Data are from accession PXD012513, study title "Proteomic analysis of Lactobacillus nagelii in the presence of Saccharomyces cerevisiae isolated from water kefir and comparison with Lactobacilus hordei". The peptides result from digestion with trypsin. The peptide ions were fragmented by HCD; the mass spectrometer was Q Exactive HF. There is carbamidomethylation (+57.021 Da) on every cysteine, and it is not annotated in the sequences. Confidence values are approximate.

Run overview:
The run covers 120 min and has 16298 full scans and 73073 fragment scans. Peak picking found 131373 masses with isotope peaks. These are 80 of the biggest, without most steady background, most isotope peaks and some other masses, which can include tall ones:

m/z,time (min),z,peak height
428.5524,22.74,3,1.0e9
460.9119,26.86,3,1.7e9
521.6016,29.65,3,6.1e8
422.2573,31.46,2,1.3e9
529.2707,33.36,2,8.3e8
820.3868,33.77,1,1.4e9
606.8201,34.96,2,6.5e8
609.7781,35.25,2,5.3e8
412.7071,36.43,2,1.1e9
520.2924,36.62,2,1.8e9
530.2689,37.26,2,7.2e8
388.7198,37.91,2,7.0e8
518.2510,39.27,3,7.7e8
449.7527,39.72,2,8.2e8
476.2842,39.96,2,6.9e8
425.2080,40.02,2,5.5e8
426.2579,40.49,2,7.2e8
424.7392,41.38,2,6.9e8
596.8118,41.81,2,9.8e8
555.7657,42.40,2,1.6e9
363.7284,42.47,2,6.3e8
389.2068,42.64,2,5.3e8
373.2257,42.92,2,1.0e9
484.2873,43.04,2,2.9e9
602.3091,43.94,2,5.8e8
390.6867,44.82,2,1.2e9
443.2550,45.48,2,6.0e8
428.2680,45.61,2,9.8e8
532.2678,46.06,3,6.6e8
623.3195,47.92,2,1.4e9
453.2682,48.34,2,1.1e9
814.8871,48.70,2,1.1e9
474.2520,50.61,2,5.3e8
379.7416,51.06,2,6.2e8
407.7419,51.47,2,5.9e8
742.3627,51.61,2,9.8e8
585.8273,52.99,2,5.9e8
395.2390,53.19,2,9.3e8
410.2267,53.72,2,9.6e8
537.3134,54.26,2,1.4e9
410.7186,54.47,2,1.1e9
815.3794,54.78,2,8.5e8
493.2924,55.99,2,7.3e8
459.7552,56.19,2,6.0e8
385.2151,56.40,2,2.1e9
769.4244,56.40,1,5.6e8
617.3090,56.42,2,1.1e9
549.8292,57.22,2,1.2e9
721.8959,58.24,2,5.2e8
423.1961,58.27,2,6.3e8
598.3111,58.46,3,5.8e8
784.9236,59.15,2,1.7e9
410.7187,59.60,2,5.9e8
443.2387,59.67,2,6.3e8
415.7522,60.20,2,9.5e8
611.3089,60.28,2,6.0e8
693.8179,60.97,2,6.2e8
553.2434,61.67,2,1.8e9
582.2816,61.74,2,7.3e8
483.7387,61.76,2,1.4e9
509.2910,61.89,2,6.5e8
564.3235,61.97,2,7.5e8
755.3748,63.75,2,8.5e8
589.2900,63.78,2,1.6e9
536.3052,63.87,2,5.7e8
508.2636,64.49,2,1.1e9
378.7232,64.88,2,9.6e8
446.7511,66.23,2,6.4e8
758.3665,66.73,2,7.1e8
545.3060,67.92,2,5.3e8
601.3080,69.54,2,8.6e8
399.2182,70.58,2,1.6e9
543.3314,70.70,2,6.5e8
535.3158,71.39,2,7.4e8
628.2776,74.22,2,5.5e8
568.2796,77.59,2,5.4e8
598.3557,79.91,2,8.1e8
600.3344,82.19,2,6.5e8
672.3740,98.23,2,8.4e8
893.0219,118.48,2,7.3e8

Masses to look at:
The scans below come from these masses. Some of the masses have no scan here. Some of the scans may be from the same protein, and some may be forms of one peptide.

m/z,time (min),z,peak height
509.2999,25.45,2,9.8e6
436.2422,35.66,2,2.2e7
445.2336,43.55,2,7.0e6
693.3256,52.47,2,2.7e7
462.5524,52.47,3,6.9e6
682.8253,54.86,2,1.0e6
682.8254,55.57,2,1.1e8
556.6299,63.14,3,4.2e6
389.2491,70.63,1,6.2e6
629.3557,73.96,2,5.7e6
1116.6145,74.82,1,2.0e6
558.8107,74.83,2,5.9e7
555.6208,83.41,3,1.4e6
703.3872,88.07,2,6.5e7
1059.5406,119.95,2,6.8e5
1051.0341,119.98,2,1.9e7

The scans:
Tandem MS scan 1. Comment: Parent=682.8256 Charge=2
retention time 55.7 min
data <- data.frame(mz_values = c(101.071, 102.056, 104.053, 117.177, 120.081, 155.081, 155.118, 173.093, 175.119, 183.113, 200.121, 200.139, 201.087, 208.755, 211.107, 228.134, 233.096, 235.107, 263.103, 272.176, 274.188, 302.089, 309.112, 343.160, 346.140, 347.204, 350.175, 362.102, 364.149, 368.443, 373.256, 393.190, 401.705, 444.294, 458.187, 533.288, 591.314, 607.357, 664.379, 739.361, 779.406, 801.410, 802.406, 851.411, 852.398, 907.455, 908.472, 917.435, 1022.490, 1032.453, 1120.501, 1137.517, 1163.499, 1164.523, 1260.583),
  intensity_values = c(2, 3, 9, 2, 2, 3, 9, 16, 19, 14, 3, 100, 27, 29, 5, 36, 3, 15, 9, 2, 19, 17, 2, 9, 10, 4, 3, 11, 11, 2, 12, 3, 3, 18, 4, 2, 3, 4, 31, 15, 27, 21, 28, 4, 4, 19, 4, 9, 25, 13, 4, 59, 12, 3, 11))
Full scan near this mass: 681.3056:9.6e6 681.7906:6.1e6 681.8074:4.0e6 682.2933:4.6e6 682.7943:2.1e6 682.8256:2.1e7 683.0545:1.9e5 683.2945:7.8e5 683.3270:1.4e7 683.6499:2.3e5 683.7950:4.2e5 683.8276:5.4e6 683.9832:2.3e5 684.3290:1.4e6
Fragment matches: 200.14 a2+, 1137.52 y10+, 228.13 b2+, 664.38 y6+, 779.41 y7+, 1022.49 y9+, 274.19 y2+, 907.46 y8+, 175.12 y1+, 444.29 y4+, 235.11 int YA, 373.26 y3+, 343.16 b3+, 211.11 b2-NH3+, 607.36 y5+, 458.19 b4+, 1120.50 y10-NH3+, 101.07 immonium Q
Ranking: {"NLDDQDGYAVVR": "very strong, 99%"}

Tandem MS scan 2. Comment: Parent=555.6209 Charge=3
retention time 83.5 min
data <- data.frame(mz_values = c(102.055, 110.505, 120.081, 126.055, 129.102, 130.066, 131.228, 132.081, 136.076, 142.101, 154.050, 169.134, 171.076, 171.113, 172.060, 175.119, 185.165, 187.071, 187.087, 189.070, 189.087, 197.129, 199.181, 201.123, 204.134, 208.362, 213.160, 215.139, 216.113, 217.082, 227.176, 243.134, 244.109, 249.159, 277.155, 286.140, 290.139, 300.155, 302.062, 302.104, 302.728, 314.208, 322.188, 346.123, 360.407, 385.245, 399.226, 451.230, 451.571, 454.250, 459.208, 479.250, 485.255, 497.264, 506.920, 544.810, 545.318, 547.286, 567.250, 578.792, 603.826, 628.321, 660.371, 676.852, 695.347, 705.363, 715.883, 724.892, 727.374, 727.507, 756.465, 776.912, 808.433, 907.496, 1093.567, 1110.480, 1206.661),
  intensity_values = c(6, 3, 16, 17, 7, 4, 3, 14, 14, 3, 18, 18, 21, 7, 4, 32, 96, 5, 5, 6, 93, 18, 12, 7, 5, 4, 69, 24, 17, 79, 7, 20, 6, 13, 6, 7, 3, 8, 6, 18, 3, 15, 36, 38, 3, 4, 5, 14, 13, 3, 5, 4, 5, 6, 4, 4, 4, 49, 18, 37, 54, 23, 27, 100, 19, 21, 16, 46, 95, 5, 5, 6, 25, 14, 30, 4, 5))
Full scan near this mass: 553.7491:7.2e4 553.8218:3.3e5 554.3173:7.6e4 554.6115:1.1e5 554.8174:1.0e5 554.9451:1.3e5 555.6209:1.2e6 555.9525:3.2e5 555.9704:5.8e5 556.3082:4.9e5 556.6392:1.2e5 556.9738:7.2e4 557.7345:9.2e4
Fragment matches: 189.09 a2+, 217.08 b2+, 603.83 y10++, 547.29 y9++, 724.89 y12++, 346.12 b3+, 175.12 y1+, 1093.57 y9+, 660.37 y11++, 808.43 y6+, 695.35 y5+, 567.25 y4+, 715.88 y12-H2O++, 907.50 y7+, 136.08 immonium Y, 300.16 int IGE, 286.14 int GEV, 102.06 immonium E, 459.21 b4+, 1206.66 y10+, 399.23 int IGEV, 454.25 y7++
Ranking: {"SEEIIGEVIKNYDR": "very strong, 99%"}

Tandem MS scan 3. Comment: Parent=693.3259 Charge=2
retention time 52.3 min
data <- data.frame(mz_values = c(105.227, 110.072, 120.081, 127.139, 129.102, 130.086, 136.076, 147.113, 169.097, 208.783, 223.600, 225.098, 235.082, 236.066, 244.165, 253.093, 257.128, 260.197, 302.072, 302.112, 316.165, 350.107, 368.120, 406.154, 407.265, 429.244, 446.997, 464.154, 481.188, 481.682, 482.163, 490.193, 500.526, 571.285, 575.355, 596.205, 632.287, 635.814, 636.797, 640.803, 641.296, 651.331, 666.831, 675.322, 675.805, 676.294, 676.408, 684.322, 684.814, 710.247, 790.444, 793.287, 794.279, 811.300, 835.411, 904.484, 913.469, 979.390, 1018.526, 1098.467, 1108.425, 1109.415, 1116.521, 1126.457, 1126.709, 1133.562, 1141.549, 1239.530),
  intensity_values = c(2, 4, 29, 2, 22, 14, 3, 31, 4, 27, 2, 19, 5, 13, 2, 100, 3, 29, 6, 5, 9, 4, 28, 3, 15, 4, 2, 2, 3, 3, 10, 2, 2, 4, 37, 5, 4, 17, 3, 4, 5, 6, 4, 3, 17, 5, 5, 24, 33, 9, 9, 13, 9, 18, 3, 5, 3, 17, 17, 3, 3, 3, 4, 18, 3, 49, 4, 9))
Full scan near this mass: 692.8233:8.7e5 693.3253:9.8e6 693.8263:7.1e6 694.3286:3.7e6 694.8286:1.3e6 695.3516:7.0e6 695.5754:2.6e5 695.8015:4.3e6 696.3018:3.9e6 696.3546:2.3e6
Fragment matches: 253.09 b2+, 1133.56 y10+, 575.36 y5+, 684.81 precursor-NH3++, 147.11 y1+, 120.08 immonium F, 260.20 y2+, 368.12 b3+, 684.32 precursor-H2O++, 129.10 y1-H2O+, 225.10 a2+, 811.30 b7+, 1126.46 b10+, 979.39 b9+, 1018.53 y9+, 635.81 y11++, 407.27 y3+, 130.09 y1-NH3+, 793.29 b7-H2O+, 482.16 b4+, 794.28 b7-NH3+, 316.17 int PAF, 1239.53 b11+, 710.25 b6+, 790.44 y7+, 904.48 y8+, 235.08 b2-H2O+, 676.41 y6+, 596.21 b5+, 1116.52 y10-NH3+, 169.10 int PA, 110.07 immonium H, 350.11 b3-H2O+, 406.15 b7++, 481.68 b9-NH3++, 481.19 b9-H2O++, 1109.42 b10-NH3+, 1108.43 b10-H2O+, 490.19 b9++, 464.15 b4-H2O+
Ranking: {"DHDNNNTPAFLK": "very strong, 99%"}

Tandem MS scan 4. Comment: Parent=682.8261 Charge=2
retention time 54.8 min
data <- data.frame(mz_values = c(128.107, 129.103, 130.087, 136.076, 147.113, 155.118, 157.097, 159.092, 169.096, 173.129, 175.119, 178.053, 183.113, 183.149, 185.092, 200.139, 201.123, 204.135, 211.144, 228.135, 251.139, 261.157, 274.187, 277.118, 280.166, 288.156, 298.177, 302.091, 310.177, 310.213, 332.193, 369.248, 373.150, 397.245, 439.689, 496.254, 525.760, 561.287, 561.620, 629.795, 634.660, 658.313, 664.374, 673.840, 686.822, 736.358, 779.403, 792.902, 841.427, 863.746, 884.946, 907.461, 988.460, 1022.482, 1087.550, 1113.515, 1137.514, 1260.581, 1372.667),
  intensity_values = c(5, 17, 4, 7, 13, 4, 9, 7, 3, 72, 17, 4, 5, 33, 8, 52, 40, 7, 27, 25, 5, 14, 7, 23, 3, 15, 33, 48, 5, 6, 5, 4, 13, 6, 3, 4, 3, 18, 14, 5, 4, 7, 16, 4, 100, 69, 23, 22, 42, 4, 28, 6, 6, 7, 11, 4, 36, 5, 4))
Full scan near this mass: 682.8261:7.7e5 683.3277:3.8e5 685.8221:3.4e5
Same precursor as scan 1. Recurring here: scan 1's b2+, y1+, y2+, y6+, y7+, y8+, y9+ and y10+.
Fragment matches: 200.14 a2+, 1137.51 y10+, 228.14 b2+, 779.40 y7+, 175.12 y1+, 664.37 y6+, 1022.48 y9+, 274.19 y2+, 136.08 immonium Y, 907.46 y8+
Ranking: {"NLDDQDGYAVVR": "very strong, 99%"}

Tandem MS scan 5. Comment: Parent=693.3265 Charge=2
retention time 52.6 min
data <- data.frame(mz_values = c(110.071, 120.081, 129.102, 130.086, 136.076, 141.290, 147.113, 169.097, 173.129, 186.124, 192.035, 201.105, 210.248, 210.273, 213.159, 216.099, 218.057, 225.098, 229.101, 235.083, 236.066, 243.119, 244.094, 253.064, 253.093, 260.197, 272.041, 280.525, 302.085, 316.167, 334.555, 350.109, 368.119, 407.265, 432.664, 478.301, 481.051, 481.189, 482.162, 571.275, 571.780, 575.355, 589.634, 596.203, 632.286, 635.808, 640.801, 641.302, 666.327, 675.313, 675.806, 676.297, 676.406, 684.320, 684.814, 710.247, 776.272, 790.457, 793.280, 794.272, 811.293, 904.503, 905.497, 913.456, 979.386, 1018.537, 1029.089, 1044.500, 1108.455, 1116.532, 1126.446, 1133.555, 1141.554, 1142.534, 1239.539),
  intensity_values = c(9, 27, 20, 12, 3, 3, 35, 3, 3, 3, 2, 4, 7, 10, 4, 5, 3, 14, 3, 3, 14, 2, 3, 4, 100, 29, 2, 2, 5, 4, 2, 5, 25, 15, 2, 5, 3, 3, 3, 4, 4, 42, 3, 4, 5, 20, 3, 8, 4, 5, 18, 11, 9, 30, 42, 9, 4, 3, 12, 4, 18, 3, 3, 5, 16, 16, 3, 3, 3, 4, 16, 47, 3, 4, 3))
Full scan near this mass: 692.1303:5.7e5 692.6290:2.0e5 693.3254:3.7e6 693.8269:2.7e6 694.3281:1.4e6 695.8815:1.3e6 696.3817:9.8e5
Same precursor as scan 3 and at about the same time. Recurring here: scan 3's y2+, y3+, y5+, y6+, y7+, y9+, y10+ and y11++.
Fragment matches: 253.09 b2+, 1133.56 y10+, 684.81 precursor-NH3++, 575.36 y5+, 147.11 y1+, 684.32 precursor-H2O++, 260.20 y2+, 120.08 immonium F, 368.12 b3+, 129.10 y1-H2O+, 635.81 y11++, 811.29 b7+, 1126.45 b10+, 1018.54 y9+, 979.39 b9+, 407.27 y3+, 225.10 a2+, 130.09 y1-NH3+, 793.28 b7-H2O+, 110.07 immonium H, 676.41 y6+, 710.25 b6+, 350.11 b3-H2O+, 216.10 int NT, 478.30 y4+, 316.17 int PAF, 596.20 b5+, 794.27 b7-NH3+, 1116.53 y10-NH3+, 169.10 int PA, 481.19 b9-H2O++, 790.46 y7+, 482.16 b4+, 1108.46 b10-H2O+, 1239.54 b11+, 235.08 b2-H2O+
Ranking: {"DHDNNNTPAFLK": "very strong, 99%"}

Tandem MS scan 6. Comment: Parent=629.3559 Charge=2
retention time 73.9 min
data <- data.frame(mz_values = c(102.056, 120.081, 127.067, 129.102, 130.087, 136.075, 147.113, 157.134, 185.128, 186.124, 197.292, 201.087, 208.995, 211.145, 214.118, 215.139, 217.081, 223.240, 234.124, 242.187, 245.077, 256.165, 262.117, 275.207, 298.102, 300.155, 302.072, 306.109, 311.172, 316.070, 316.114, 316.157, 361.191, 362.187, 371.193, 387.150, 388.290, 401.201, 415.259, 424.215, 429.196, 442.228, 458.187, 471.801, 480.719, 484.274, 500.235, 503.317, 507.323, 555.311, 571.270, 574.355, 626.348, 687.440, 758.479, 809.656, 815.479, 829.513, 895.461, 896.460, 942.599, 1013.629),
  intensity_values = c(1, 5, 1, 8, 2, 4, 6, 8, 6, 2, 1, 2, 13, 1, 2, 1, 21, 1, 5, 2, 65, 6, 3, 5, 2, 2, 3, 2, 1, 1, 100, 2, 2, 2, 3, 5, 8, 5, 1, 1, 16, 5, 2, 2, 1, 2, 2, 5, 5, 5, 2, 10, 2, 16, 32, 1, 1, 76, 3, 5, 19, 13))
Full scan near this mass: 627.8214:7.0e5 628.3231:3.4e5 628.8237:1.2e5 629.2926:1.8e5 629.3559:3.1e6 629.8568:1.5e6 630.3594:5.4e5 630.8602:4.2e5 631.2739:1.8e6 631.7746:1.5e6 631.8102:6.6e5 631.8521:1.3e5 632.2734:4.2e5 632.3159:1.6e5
Fragment matches: 316.11 b3+, 829.51 y8+, 245.08 b2+, 758.48 y7+, 217.08 a2+, 942.60 y9+, 429.20 b4+, 687.44 y6+, 1013.63 y10+, 574.36 y5+, 388.29 y3+, 157.13 int AI-CO, 129.10 y1-H2O+, 147.11 y1+, 185.13 int AI, 256.17 int AIA, 275.21 y2+, 503.32 y4+, 507.32 y10++, 401.20 a4+, 371.19 int ALAD, 571.27 b6+, 201.09 int EA, 500.24 b5+, 242.19 int LK, 300.16 int LAD, 471.80 y9++, 130.09 y1-NH3+, 298.10 b3-H2O+, 415.26 y8++, 102.06 immonium E
Ranking: {"DEAIAALADLKK": "very strong, 99%"}

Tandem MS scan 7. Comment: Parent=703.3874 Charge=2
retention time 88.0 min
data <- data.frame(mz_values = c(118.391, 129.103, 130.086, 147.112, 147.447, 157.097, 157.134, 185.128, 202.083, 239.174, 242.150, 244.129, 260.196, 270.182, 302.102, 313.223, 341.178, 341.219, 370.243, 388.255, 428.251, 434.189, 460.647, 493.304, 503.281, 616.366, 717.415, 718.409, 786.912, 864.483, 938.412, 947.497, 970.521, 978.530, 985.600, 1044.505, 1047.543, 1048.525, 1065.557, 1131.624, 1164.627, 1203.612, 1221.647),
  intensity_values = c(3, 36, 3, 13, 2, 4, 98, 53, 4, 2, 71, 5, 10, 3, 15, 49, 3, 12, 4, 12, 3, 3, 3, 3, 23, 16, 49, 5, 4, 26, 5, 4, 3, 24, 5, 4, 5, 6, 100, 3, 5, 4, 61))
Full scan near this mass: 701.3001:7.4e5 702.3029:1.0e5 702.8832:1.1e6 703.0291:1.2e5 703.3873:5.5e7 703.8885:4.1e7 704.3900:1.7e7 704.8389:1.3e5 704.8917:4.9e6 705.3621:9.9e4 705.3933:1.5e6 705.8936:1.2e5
Fragment matches: 1065.56 y9+, 157.13 a2+, 242.15 b3+, 1221.65 y11+, 185.13 b2+, 313.22 a4+, 717.42 y6+, 129.10 y1-H2O+, 864.48 y7+, 978.53 y8+, 503.28 y4+, 616.37 y5+, 147.11 y1+, 341.22 b4+, 388.26 y3+, 260.20 y2+, 1048.53 y9-NH3+, 1164.63 y10+, 1047.54 y9-H2O+, 244.13 int GVS, 157.10 int GV, 202.08 int SN, 370.24 y3-H2O+, 130.09 y1-NH3+, 270.18 int IGV, 428.25 b5+
Ranking: {"AIGVSNFTLDQIK": "very strong, 99%"}

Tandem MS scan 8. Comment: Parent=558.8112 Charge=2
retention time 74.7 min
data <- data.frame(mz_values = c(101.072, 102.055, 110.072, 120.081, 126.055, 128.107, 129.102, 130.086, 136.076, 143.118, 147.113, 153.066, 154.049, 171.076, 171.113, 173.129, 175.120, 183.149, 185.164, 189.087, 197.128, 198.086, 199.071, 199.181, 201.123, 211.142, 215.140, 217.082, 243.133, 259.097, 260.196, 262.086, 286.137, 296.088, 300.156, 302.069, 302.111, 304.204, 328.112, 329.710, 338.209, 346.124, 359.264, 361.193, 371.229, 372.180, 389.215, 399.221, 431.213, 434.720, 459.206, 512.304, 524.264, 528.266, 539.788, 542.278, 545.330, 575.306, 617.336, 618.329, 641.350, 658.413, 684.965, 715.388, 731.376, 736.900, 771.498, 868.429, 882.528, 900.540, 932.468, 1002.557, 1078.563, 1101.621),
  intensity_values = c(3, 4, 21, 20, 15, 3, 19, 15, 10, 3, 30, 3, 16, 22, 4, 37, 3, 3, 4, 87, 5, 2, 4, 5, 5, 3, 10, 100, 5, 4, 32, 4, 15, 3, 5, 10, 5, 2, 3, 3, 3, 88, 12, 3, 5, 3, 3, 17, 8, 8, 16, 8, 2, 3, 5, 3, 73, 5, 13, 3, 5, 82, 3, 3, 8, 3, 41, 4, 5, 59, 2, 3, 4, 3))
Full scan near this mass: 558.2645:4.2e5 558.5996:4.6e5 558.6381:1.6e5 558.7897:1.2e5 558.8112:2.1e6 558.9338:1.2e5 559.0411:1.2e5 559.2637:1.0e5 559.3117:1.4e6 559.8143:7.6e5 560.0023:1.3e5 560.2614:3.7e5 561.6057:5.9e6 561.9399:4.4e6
Relative to scan 2, this peptide measures about 548.23 Da lighter. Shared peaks include scan 2's b2+, b3+ and b4+. Moved by the same mass: that scan's y5+ to 147.11 (y1+ here), y6+ to 260.20 (y2+ here), y7+ to 359.26 (y3+ here), y9+ to 545.33 (y5+ here), y10+ to 658.41 (y6+ here).
Fragment matches: 217.08 b2+, 346.12 b3+, 189.09 a2+, 658.41 y6+, 545.33 y5+, 900.54 y8+, 771.50 y7+, 260.20 y2+, 147.11 y1+, 129.10 y1-H2O+, 399.22 int IGEV, 459.21 b4+, 286.14 int GEV, 130.09 y1-NH3+, 359.26 y3+, 215.14 int EI-CO, 431.21 a4+, 882.53 y8-H2O+, 300.16 int IGE, 243.13 int EI, 171.11 int IG, 102.06 immonium E, 199.07 b2-H2O+, 329.71 y6++, 143.12 int IG-CO, 328.11 b3-H2O+
Ranking: {"SEEIIGEVIK": "very strong, 99%"}

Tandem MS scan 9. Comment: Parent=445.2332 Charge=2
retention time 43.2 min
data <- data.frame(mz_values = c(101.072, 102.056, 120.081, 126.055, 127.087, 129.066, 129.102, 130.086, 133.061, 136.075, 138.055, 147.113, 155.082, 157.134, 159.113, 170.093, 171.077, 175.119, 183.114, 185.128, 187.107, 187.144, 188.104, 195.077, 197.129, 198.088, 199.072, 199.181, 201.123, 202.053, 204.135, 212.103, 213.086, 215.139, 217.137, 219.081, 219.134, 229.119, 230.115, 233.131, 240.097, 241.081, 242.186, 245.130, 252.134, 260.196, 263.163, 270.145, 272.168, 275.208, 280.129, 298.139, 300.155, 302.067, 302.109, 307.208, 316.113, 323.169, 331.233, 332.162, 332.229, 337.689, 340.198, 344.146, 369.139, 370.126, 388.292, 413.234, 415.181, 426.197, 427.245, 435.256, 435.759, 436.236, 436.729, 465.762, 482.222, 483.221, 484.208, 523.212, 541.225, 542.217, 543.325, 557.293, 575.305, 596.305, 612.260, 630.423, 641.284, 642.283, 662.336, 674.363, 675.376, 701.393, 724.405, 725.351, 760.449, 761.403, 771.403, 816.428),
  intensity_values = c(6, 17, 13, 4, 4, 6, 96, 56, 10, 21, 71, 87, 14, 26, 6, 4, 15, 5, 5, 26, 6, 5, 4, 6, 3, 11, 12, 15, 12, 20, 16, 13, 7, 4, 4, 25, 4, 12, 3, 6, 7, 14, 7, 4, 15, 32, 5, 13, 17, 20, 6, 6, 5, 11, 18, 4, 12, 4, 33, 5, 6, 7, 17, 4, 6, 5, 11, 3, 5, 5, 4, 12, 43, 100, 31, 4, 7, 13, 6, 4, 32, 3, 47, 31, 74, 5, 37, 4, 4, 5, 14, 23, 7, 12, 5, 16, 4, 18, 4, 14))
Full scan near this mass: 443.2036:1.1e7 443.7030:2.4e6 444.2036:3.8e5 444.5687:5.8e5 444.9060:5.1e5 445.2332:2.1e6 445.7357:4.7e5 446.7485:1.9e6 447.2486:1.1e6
Fragment matches: 129.10 y1-H2O+, 147.11 y1+, 575.31 y5+, 130.09 y1-NH3+, 612.26 b6-H2O+, 331.23 y3+, 541.23 b5-H2O+, 260.20 y2+, 557.29 y5-H2O+, 761.40 y7+, 102.06 immonium E, 725.35 b7-H2O+, 316.11 int EDA, 199.07 b2-NH3+, 198.09 b2-H2O+, 242.19 y2-H2O+, 337.69 y6++, 298.14 b3-NH3+, 101.07 a1+, 415.18 int VEDA, 426.20 b4-H2O+, 300.16 int DAL, 188.10 a2+, 344.15 int VED
Ranking: {"QSVEDALK": "very strong, 99%"}

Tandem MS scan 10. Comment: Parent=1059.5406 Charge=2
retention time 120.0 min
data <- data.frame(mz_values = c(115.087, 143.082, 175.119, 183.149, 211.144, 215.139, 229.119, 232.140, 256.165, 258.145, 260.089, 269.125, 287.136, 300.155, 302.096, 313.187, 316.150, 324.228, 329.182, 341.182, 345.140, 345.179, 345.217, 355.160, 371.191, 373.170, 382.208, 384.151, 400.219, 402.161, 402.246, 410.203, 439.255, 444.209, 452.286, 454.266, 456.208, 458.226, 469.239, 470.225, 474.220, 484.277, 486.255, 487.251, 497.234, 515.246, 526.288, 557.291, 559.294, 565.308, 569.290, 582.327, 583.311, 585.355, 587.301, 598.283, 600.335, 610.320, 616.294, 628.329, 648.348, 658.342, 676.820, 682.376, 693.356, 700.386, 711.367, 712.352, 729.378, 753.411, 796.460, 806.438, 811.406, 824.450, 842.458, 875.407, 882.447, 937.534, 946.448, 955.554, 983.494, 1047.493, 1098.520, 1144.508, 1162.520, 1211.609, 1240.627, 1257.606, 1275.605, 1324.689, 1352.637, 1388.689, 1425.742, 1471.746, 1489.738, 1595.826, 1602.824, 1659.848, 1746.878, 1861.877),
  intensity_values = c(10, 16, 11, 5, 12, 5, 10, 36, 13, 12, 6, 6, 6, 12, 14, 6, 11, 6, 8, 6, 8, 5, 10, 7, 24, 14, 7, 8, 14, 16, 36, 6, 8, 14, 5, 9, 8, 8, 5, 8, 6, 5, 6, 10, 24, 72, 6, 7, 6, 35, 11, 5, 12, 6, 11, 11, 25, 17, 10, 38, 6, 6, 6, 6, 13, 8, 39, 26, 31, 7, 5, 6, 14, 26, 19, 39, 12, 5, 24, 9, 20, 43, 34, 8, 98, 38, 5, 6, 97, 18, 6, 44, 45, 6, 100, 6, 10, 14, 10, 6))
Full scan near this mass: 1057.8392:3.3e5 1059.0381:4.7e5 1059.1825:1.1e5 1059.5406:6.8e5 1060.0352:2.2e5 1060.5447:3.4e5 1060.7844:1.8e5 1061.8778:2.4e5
Fragment matches: 1489.74 y13+, 1162.52 y10+, 1275.61 y11+, 515.25 b6+, 1425.74 y13-CH4SO+, 1388.69 y12+, 1047.49 y9+, 875.41 y7+, 711.37 b8-H2O+, 628.33 b7+, 1211.61 y11-CH4SO+, 232.14 y2+, 402.25 y4+, 565.31 y5+, 1098.52 y10-CH4SO+, 729.38 b8+, 824.45 b9-H2O+, 712.35 y6+, 600.34 a7+, 946.45 y8+, 371.19 b4+, 497.23 b6-H2O+, 983.49 y9-CH4SO+, 842.46 b9+, 1324.69 y12-CH4SO+, 610.32 b7-H2O+, 143.08 b2+, 1659.85 y15+, 373.17 int LDSG, 811.41 y7-CH4SO+, 256.17 b3+, 258.15 int SGI, 882.45 y8-CH4SO+, 300.16 int ALD, 175.12 y1+, 316.15 int LDS, 487.25 a6+, 1602.82 y14+, 229.12 int LD, 115.09 a2+, 1746.88 y16+, 955.55 b10+, 1144.51 y10-H2O+, 458.23 b5+, 1861.88 y17+, 1257.61 y11-H2O+, 260.09 int DSG, 648.35 y6-CH4SO+, 215.14 int IT, 937.53 b10-H2O+
Ranking: {"AALDSGITLLDTAYM[Oxidation]YGLGR with an M+1 precursor": "strong, 90%"}

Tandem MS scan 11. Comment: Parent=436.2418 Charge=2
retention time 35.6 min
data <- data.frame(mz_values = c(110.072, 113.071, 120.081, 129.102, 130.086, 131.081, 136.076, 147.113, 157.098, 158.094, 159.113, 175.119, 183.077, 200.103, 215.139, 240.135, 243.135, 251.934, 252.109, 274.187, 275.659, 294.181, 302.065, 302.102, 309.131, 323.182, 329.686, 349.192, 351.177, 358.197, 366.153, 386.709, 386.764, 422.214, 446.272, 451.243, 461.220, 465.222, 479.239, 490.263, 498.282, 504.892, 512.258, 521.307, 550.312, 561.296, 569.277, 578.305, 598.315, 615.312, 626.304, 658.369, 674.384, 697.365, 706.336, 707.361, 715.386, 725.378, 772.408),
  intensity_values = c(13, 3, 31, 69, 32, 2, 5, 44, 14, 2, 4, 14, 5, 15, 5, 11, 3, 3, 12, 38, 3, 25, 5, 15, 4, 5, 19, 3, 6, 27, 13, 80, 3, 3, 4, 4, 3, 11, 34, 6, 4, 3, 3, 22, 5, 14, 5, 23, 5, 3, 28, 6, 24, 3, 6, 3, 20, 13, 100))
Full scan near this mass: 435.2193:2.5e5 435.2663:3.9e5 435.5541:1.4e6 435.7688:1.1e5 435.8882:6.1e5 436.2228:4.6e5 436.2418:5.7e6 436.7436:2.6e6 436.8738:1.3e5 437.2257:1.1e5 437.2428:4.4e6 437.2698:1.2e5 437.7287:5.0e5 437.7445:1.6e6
Fragment matches: 772.41 y7+, 386.71 y7++, 129.10 a2+, 147.11 y1+, 130.09 y1-NH3+, 120.08 immonium F, 358.20 y6++, 294.18 y2+, 578.31 b6+, 521.31 y4+, 715.39 y6+, 329.69 y5++, 157.10 b2+, 110.07 immonium H, 366.15 int GGHN, 725.38 b7+, 252.11 int HN, 465.22 b5+, 658.37 y5+, 351.18 b4+, 323.18 a4+, 550.31 a6+, 309.13 int GHN, 512.26 int HNLF, 707.36 b7-H2O+, 422.21 int GHNL
Ranking: {"VGGHNLFK": "very strong, 99%"}

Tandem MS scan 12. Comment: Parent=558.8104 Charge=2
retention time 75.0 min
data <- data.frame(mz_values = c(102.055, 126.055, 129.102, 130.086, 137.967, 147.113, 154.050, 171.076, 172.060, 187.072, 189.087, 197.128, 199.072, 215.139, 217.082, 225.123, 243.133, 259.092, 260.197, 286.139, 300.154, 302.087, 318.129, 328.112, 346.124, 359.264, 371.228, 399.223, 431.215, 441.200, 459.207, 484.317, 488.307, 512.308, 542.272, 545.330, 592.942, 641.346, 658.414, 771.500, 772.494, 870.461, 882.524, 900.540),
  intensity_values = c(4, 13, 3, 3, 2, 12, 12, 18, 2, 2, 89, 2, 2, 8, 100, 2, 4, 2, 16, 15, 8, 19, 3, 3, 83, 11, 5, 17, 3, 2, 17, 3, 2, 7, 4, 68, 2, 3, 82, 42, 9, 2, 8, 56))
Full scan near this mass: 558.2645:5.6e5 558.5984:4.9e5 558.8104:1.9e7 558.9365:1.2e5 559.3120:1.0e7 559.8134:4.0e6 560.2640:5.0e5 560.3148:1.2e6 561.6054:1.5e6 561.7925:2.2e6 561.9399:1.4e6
Same precursor as scan 8 and at about the same time. Recurring here: that scan's b4+, y1+, y2+, y3+, y5+, y6+, y7+ and y8+.
Fragment matches: 217.08 b2+, 189.09 a2+, 346.12 b3+, 658.41 y6+, 545.33 y5+, 900.54 y8+, 771.50 y7+, 399.22 int IGEV, 459.21 b4+, 260.20 y2+, 286.14 int GEV, 147.11 y1+, 359.26 y3+, 300.15 int IGE, 215.14 int EI-CO, 882.52 y8-H2O+, 243.13 int EI, 102.06 immonium E, 431.22 a4+, 129.10 y1-H2O+, 130.09 y1-NH3+, 328.11 b3-H2O+, 318.13 a3+, 199.07 b2-H2O+, 259.09 int EE, 225.12 int EI-H2O, 187.07 int GE, 488.31 y4+, 441.20 b4-H2O+
Ranking: {"SEEIIGEVIK": "very strong, 99%"}

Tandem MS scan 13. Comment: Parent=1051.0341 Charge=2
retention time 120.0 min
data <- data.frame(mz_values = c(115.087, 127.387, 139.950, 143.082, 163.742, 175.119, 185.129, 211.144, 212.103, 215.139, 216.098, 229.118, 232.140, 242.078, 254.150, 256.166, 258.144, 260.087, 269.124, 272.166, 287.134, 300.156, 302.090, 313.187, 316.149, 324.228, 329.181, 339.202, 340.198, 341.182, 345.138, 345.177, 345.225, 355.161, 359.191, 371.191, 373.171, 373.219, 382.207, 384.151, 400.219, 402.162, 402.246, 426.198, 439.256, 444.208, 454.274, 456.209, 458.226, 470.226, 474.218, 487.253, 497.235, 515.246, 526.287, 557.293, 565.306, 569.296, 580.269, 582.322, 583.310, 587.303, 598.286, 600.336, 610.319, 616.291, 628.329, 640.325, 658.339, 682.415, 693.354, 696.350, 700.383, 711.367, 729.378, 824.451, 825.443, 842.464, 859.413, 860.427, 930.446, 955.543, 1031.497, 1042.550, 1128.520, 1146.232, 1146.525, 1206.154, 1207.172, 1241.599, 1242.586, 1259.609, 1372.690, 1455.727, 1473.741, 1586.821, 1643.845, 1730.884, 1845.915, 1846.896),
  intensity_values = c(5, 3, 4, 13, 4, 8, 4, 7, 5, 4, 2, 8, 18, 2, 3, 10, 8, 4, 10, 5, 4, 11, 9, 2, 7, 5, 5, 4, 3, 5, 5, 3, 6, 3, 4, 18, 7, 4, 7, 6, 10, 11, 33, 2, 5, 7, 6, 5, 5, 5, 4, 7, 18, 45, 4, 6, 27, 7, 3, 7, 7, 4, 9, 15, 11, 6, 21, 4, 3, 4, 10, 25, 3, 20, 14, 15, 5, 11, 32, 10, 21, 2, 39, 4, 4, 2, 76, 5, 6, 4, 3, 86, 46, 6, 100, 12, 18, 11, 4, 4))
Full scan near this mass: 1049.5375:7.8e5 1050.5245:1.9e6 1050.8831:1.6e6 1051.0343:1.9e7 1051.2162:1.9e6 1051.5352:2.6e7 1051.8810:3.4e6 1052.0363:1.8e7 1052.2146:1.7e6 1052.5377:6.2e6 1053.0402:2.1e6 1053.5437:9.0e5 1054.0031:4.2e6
Fragment matches: 1473.74 y13+, 1259.61 y11+, 1146.53 y10+, 1372.69 y12+, 515.25 b6+, 1031.50 y9+, 402.25 y4+, 859.41 y7+, 565.31 y5+, 696.35 y6+, 628.33 b7+, 930.45 y8+, 711.37 b8-H2O+, 1643.85 y15+, 497.24 b6-H2O+, 232.14 y2+, 371.19 b4+, 600.34 a7+, 824.45 b9-H2O+, 729.38 b8+, 143.08 b2+, 1586.82 y14+, 300.16 int ALD, 842.46 b9+, 610.32 b7-H2O+, 1730.88 y16+, 256.17 b3+, 229.12 int LD, 258.14 int SGI, 175.12 y1+, 316.15 int LDS, 373.17 int LDSG, 487.25 a6+, 1455.73 y13-H2O+, 345.23 y3+, 115.09 a2+, 458.23 b5+, 1241.60 y11-H2O+, 1845.92 y17+, 359.19 int SGIT, 260.09 int DSG, 215.14 int IT, 1128.52 y10-H2O+, 185.13 int AL, 1242.59 y11-NH3+, 242.08 int DSG-H2O, 955.54 b10+
Ranking: {"AALDSGITLLDTAYMYGLGR": "very strong, 99%"}

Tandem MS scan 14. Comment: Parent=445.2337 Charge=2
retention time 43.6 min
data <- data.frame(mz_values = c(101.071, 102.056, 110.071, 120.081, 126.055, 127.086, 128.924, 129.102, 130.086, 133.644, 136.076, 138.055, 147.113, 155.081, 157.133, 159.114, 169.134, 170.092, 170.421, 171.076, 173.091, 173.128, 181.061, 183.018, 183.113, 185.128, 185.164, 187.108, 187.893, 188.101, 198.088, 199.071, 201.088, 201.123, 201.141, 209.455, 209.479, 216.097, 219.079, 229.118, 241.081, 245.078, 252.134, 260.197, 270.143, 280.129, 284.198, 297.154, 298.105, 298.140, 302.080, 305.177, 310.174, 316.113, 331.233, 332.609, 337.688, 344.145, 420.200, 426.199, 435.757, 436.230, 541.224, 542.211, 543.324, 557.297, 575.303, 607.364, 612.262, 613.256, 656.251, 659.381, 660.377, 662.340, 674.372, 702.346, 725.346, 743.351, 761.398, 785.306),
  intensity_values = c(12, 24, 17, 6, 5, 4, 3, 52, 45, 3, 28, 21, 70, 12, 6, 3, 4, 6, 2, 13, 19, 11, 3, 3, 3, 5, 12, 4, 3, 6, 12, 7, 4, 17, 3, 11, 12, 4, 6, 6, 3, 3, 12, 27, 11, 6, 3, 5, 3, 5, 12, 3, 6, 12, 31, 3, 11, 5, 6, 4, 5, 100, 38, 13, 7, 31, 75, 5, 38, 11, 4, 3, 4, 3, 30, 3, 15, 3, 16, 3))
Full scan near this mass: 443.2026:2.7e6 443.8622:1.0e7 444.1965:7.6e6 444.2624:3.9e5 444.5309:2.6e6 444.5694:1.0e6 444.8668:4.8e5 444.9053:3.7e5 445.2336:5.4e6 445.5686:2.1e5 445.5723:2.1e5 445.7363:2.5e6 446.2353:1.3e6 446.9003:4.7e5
Same precursor as scan 9 and at about the same time. Recurring here: scan 9's y1+, y2+, y3+, y5+, y6++ and y7+.
Fragment matches: 436.23 precursor-H2O++, 575.30 y5+, 147.11 y1+, 129.10 y1-H2O+, 130.09 y1-NH3+, 612.26 b6-H2O+, 541.22 b5-H2O+, 331.23 y3+, 557.30 y5-H2O+, 674.37 y6+, 260.20 y2+, 102.06 immonium E, 201.12 int VE-CO, 761.40 y7+, 725.35 b7-H2O+, 542.21 b5-NH3+, 316.11 int EDA, 198.09 b2-H2O+, 101.07 a1+, 337.69 y6++, 199.07 b2-NH3+, 229.12 int VE, 188.10 a2+, 157.13 int AL-CO, 185.13 int AL, 344.15 int VED, 297.15 b3-H2O+, 298.14 b3-NH3+, 426.20 b4-H2O+, 216.10 b2+, 187.11 int SV, 298.11 int EDA-H2O, 743.35 b7+, 245.08 int ED, 159.11 int SV-CO
Ranking: {"QSVEDALK": "very strong, 99%"}

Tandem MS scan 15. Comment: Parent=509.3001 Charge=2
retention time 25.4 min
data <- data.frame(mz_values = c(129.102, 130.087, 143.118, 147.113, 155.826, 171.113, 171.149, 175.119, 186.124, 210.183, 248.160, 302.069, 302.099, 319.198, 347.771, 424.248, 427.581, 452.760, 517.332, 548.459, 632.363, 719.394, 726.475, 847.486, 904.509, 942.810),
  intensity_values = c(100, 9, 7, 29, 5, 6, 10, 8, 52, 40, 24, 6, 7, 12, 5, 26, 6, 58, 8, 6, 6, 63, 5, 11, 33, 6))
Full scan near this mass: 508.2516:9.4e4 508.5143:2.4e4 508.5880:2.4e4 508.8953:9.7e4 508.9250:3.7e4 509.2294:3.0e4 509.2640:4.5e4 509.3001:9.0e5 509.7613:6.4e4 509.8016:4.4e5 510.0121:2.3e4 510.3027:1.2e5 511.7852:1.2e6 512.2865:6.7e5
Fragment matches: 129.10 y1-H2O+, 719.39 y7+, 452.76 y9++, 186.12 int GK, 904.51 y9+, 147.11 y1+, 424.25 y8++, 248.16 y2+, 319.20 y3+, 847.49 y8+, 130.09 y1-NH3+, 517.33 y5+, 143.12 a2+, 632.36 y6+, 171.11 b2+
Ranking: {"IGKSDVVATK": "very strong, 99%"}

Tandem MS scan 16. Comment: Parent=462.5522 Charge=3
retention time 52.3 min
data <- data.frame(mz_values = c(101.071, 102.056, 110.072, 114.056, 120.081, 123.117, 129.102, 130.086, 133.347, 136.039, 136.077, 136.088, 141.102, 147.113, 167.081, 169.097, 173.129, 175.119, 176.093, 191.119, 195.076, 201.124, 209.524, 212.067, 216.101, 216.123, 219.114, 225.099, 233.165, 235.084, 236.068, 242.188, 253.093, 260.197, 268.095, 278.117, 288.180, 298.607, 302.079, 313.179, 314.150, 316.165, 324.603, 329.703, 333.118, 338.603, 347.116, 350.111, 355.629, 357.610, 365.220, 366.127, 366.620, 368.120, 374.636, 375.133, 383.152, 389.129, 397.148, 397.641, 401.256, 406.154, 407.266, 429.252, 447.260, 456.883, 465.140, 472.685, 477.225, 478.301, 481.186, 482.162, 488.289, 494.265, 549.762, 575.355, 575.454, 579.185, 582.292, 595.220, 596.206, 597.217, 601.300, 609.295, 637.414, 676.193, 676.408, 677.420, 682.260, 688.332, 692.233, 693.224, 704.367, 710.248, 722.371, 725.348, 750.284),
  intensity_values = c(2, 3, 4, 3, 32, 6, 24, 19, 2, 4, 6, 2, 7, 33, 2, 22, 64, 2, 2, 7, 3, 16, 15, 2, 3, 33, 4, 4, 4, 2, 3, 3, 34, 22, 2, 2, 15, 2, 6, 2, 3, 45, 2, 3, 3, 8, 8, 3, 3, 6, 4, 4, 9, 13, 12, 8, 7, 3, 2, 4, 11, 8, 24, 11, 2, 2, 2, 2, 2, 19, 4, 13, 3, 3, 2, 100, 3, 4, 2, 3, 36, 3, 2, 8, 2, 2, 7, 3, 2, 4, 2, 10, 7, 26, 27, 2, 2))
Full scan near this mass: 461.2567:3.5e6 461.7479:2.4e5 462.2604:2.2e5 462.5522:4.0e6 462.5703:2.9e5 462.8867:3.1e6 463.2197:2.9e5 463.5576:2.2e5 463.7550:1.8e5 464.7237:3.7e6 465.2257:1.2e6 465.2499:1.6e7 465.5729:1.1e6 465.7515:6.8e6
Same neutral mass as scan 3, at another charge and at about the same time. Shared peaks include scan 3's b5+, b6+, b7++, y1+, y2+, y3+, y5+ and y6+.
Fragment matches: 575.36 y5+, 316.17 int PAF, 596.21 b5+, 253.09 b2+, 147.11 y1+, 120.08 immonium F, 710.25 b6+, 407.27 y3+, 129.10 y1-H2O+, 169.10 int PA, 260.20 y2+, 478.30 y4+, 130.09 y1-NH3+, 288.18 y5++, 368.12 b3+, 482.16 b4+, 429.25 int PAFL, 693.22 b6-NH3+, 347.12 b6-NH3++, 406.15 b7++, 191.12 int AF-CO, 141.10 int PA-CO, 676.41 y6+, 225.10 a2+, 219.11 int AF, 481.19 b9-H2O++, 579.19 b5-NH3+, 397.64 b7-NH3++, 110.07 immonium H, 242.19 y2-H2O+, 355.63 b6++, 350.11 b3-H2O+, 329.70 y6-H2O++, 692.23 b6-H2O+, 397.15 b7-H2O++, 298.61 b5++, 235.08 b2-H2O+, 465.14 b4-NH3+, 456.88 precursor-NH3+++
Ranking: {"DHDNNNTPAFLK": "very strong, 99%"}

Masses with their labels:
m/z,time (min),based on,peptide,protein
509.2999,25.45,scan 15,IGKSDVVATK,Oxidoreductase (A0A3Q8CJH6)
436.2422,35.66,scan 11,VGGHNLFK,Oxidoreductase (A0A3Q8CJH6)
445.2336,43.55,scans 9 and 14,QSVEDALK,Oxidoreductase (A0A3Q8CJH6)
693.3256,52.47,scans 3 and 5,DHDNNNTPAFLK,Oxidoreductase (A0A3Q8CJH6)
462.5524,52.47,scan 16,DHDNNNTPAFLK,Oxidoreductase (A0A3Q8CJH6)
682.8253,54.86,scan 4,NLDDQDGYAVVR,Oxidoreductase (A0A3Q8CJH6)
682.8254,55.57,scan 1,NLDDQDGYAVVR,Oxidoreductase (A0A3Q8CJH6)
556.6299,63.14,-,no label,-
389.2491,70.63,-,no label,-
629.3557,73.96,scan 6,DEAIAALADLKK,Oxidoreductase (A0A3Q8CJH6)
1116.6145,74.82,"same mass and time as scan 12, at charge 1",SEEIIGEVIK,Oxidoreductase (A0A3Q8CJH6)
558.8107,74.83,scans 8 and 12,SEEIIGEVIK,Oxidoreductase (A0A3Q8CJH6)
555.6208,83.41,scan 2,SEEIIGEVIKNYDR,Oxidoreductase (A0A3Q8CJH6)
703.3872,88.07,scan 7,AIGVSNFTLDQIK,Oxidoreductase (A0A3Q8CJH6)
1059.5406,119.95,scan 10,AALDSGITLLDTAYM[Oxidation]YGLGR with an M+1 precursor,Oxidoreductase (A0A3Q8CJH6)
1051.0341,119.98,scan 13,AALDSGITLLDTAYMYGLGR,Oxidoreductase (A0A3Q8CJH6)

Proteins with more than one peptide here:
- Scans 1, 2, 3, 4, 5, 6, 7, 8, 9, 10, 11, 12, 13, 14, 15 and 16: 10 peptides of Oxidoreductase (BSQ49_00865, A0A3Q8CJH6, Liquorilactobacillus hordei). These scans cover residues 7-16, 24-77, 93-112, 134-145 and 151-163 of its 305 residues.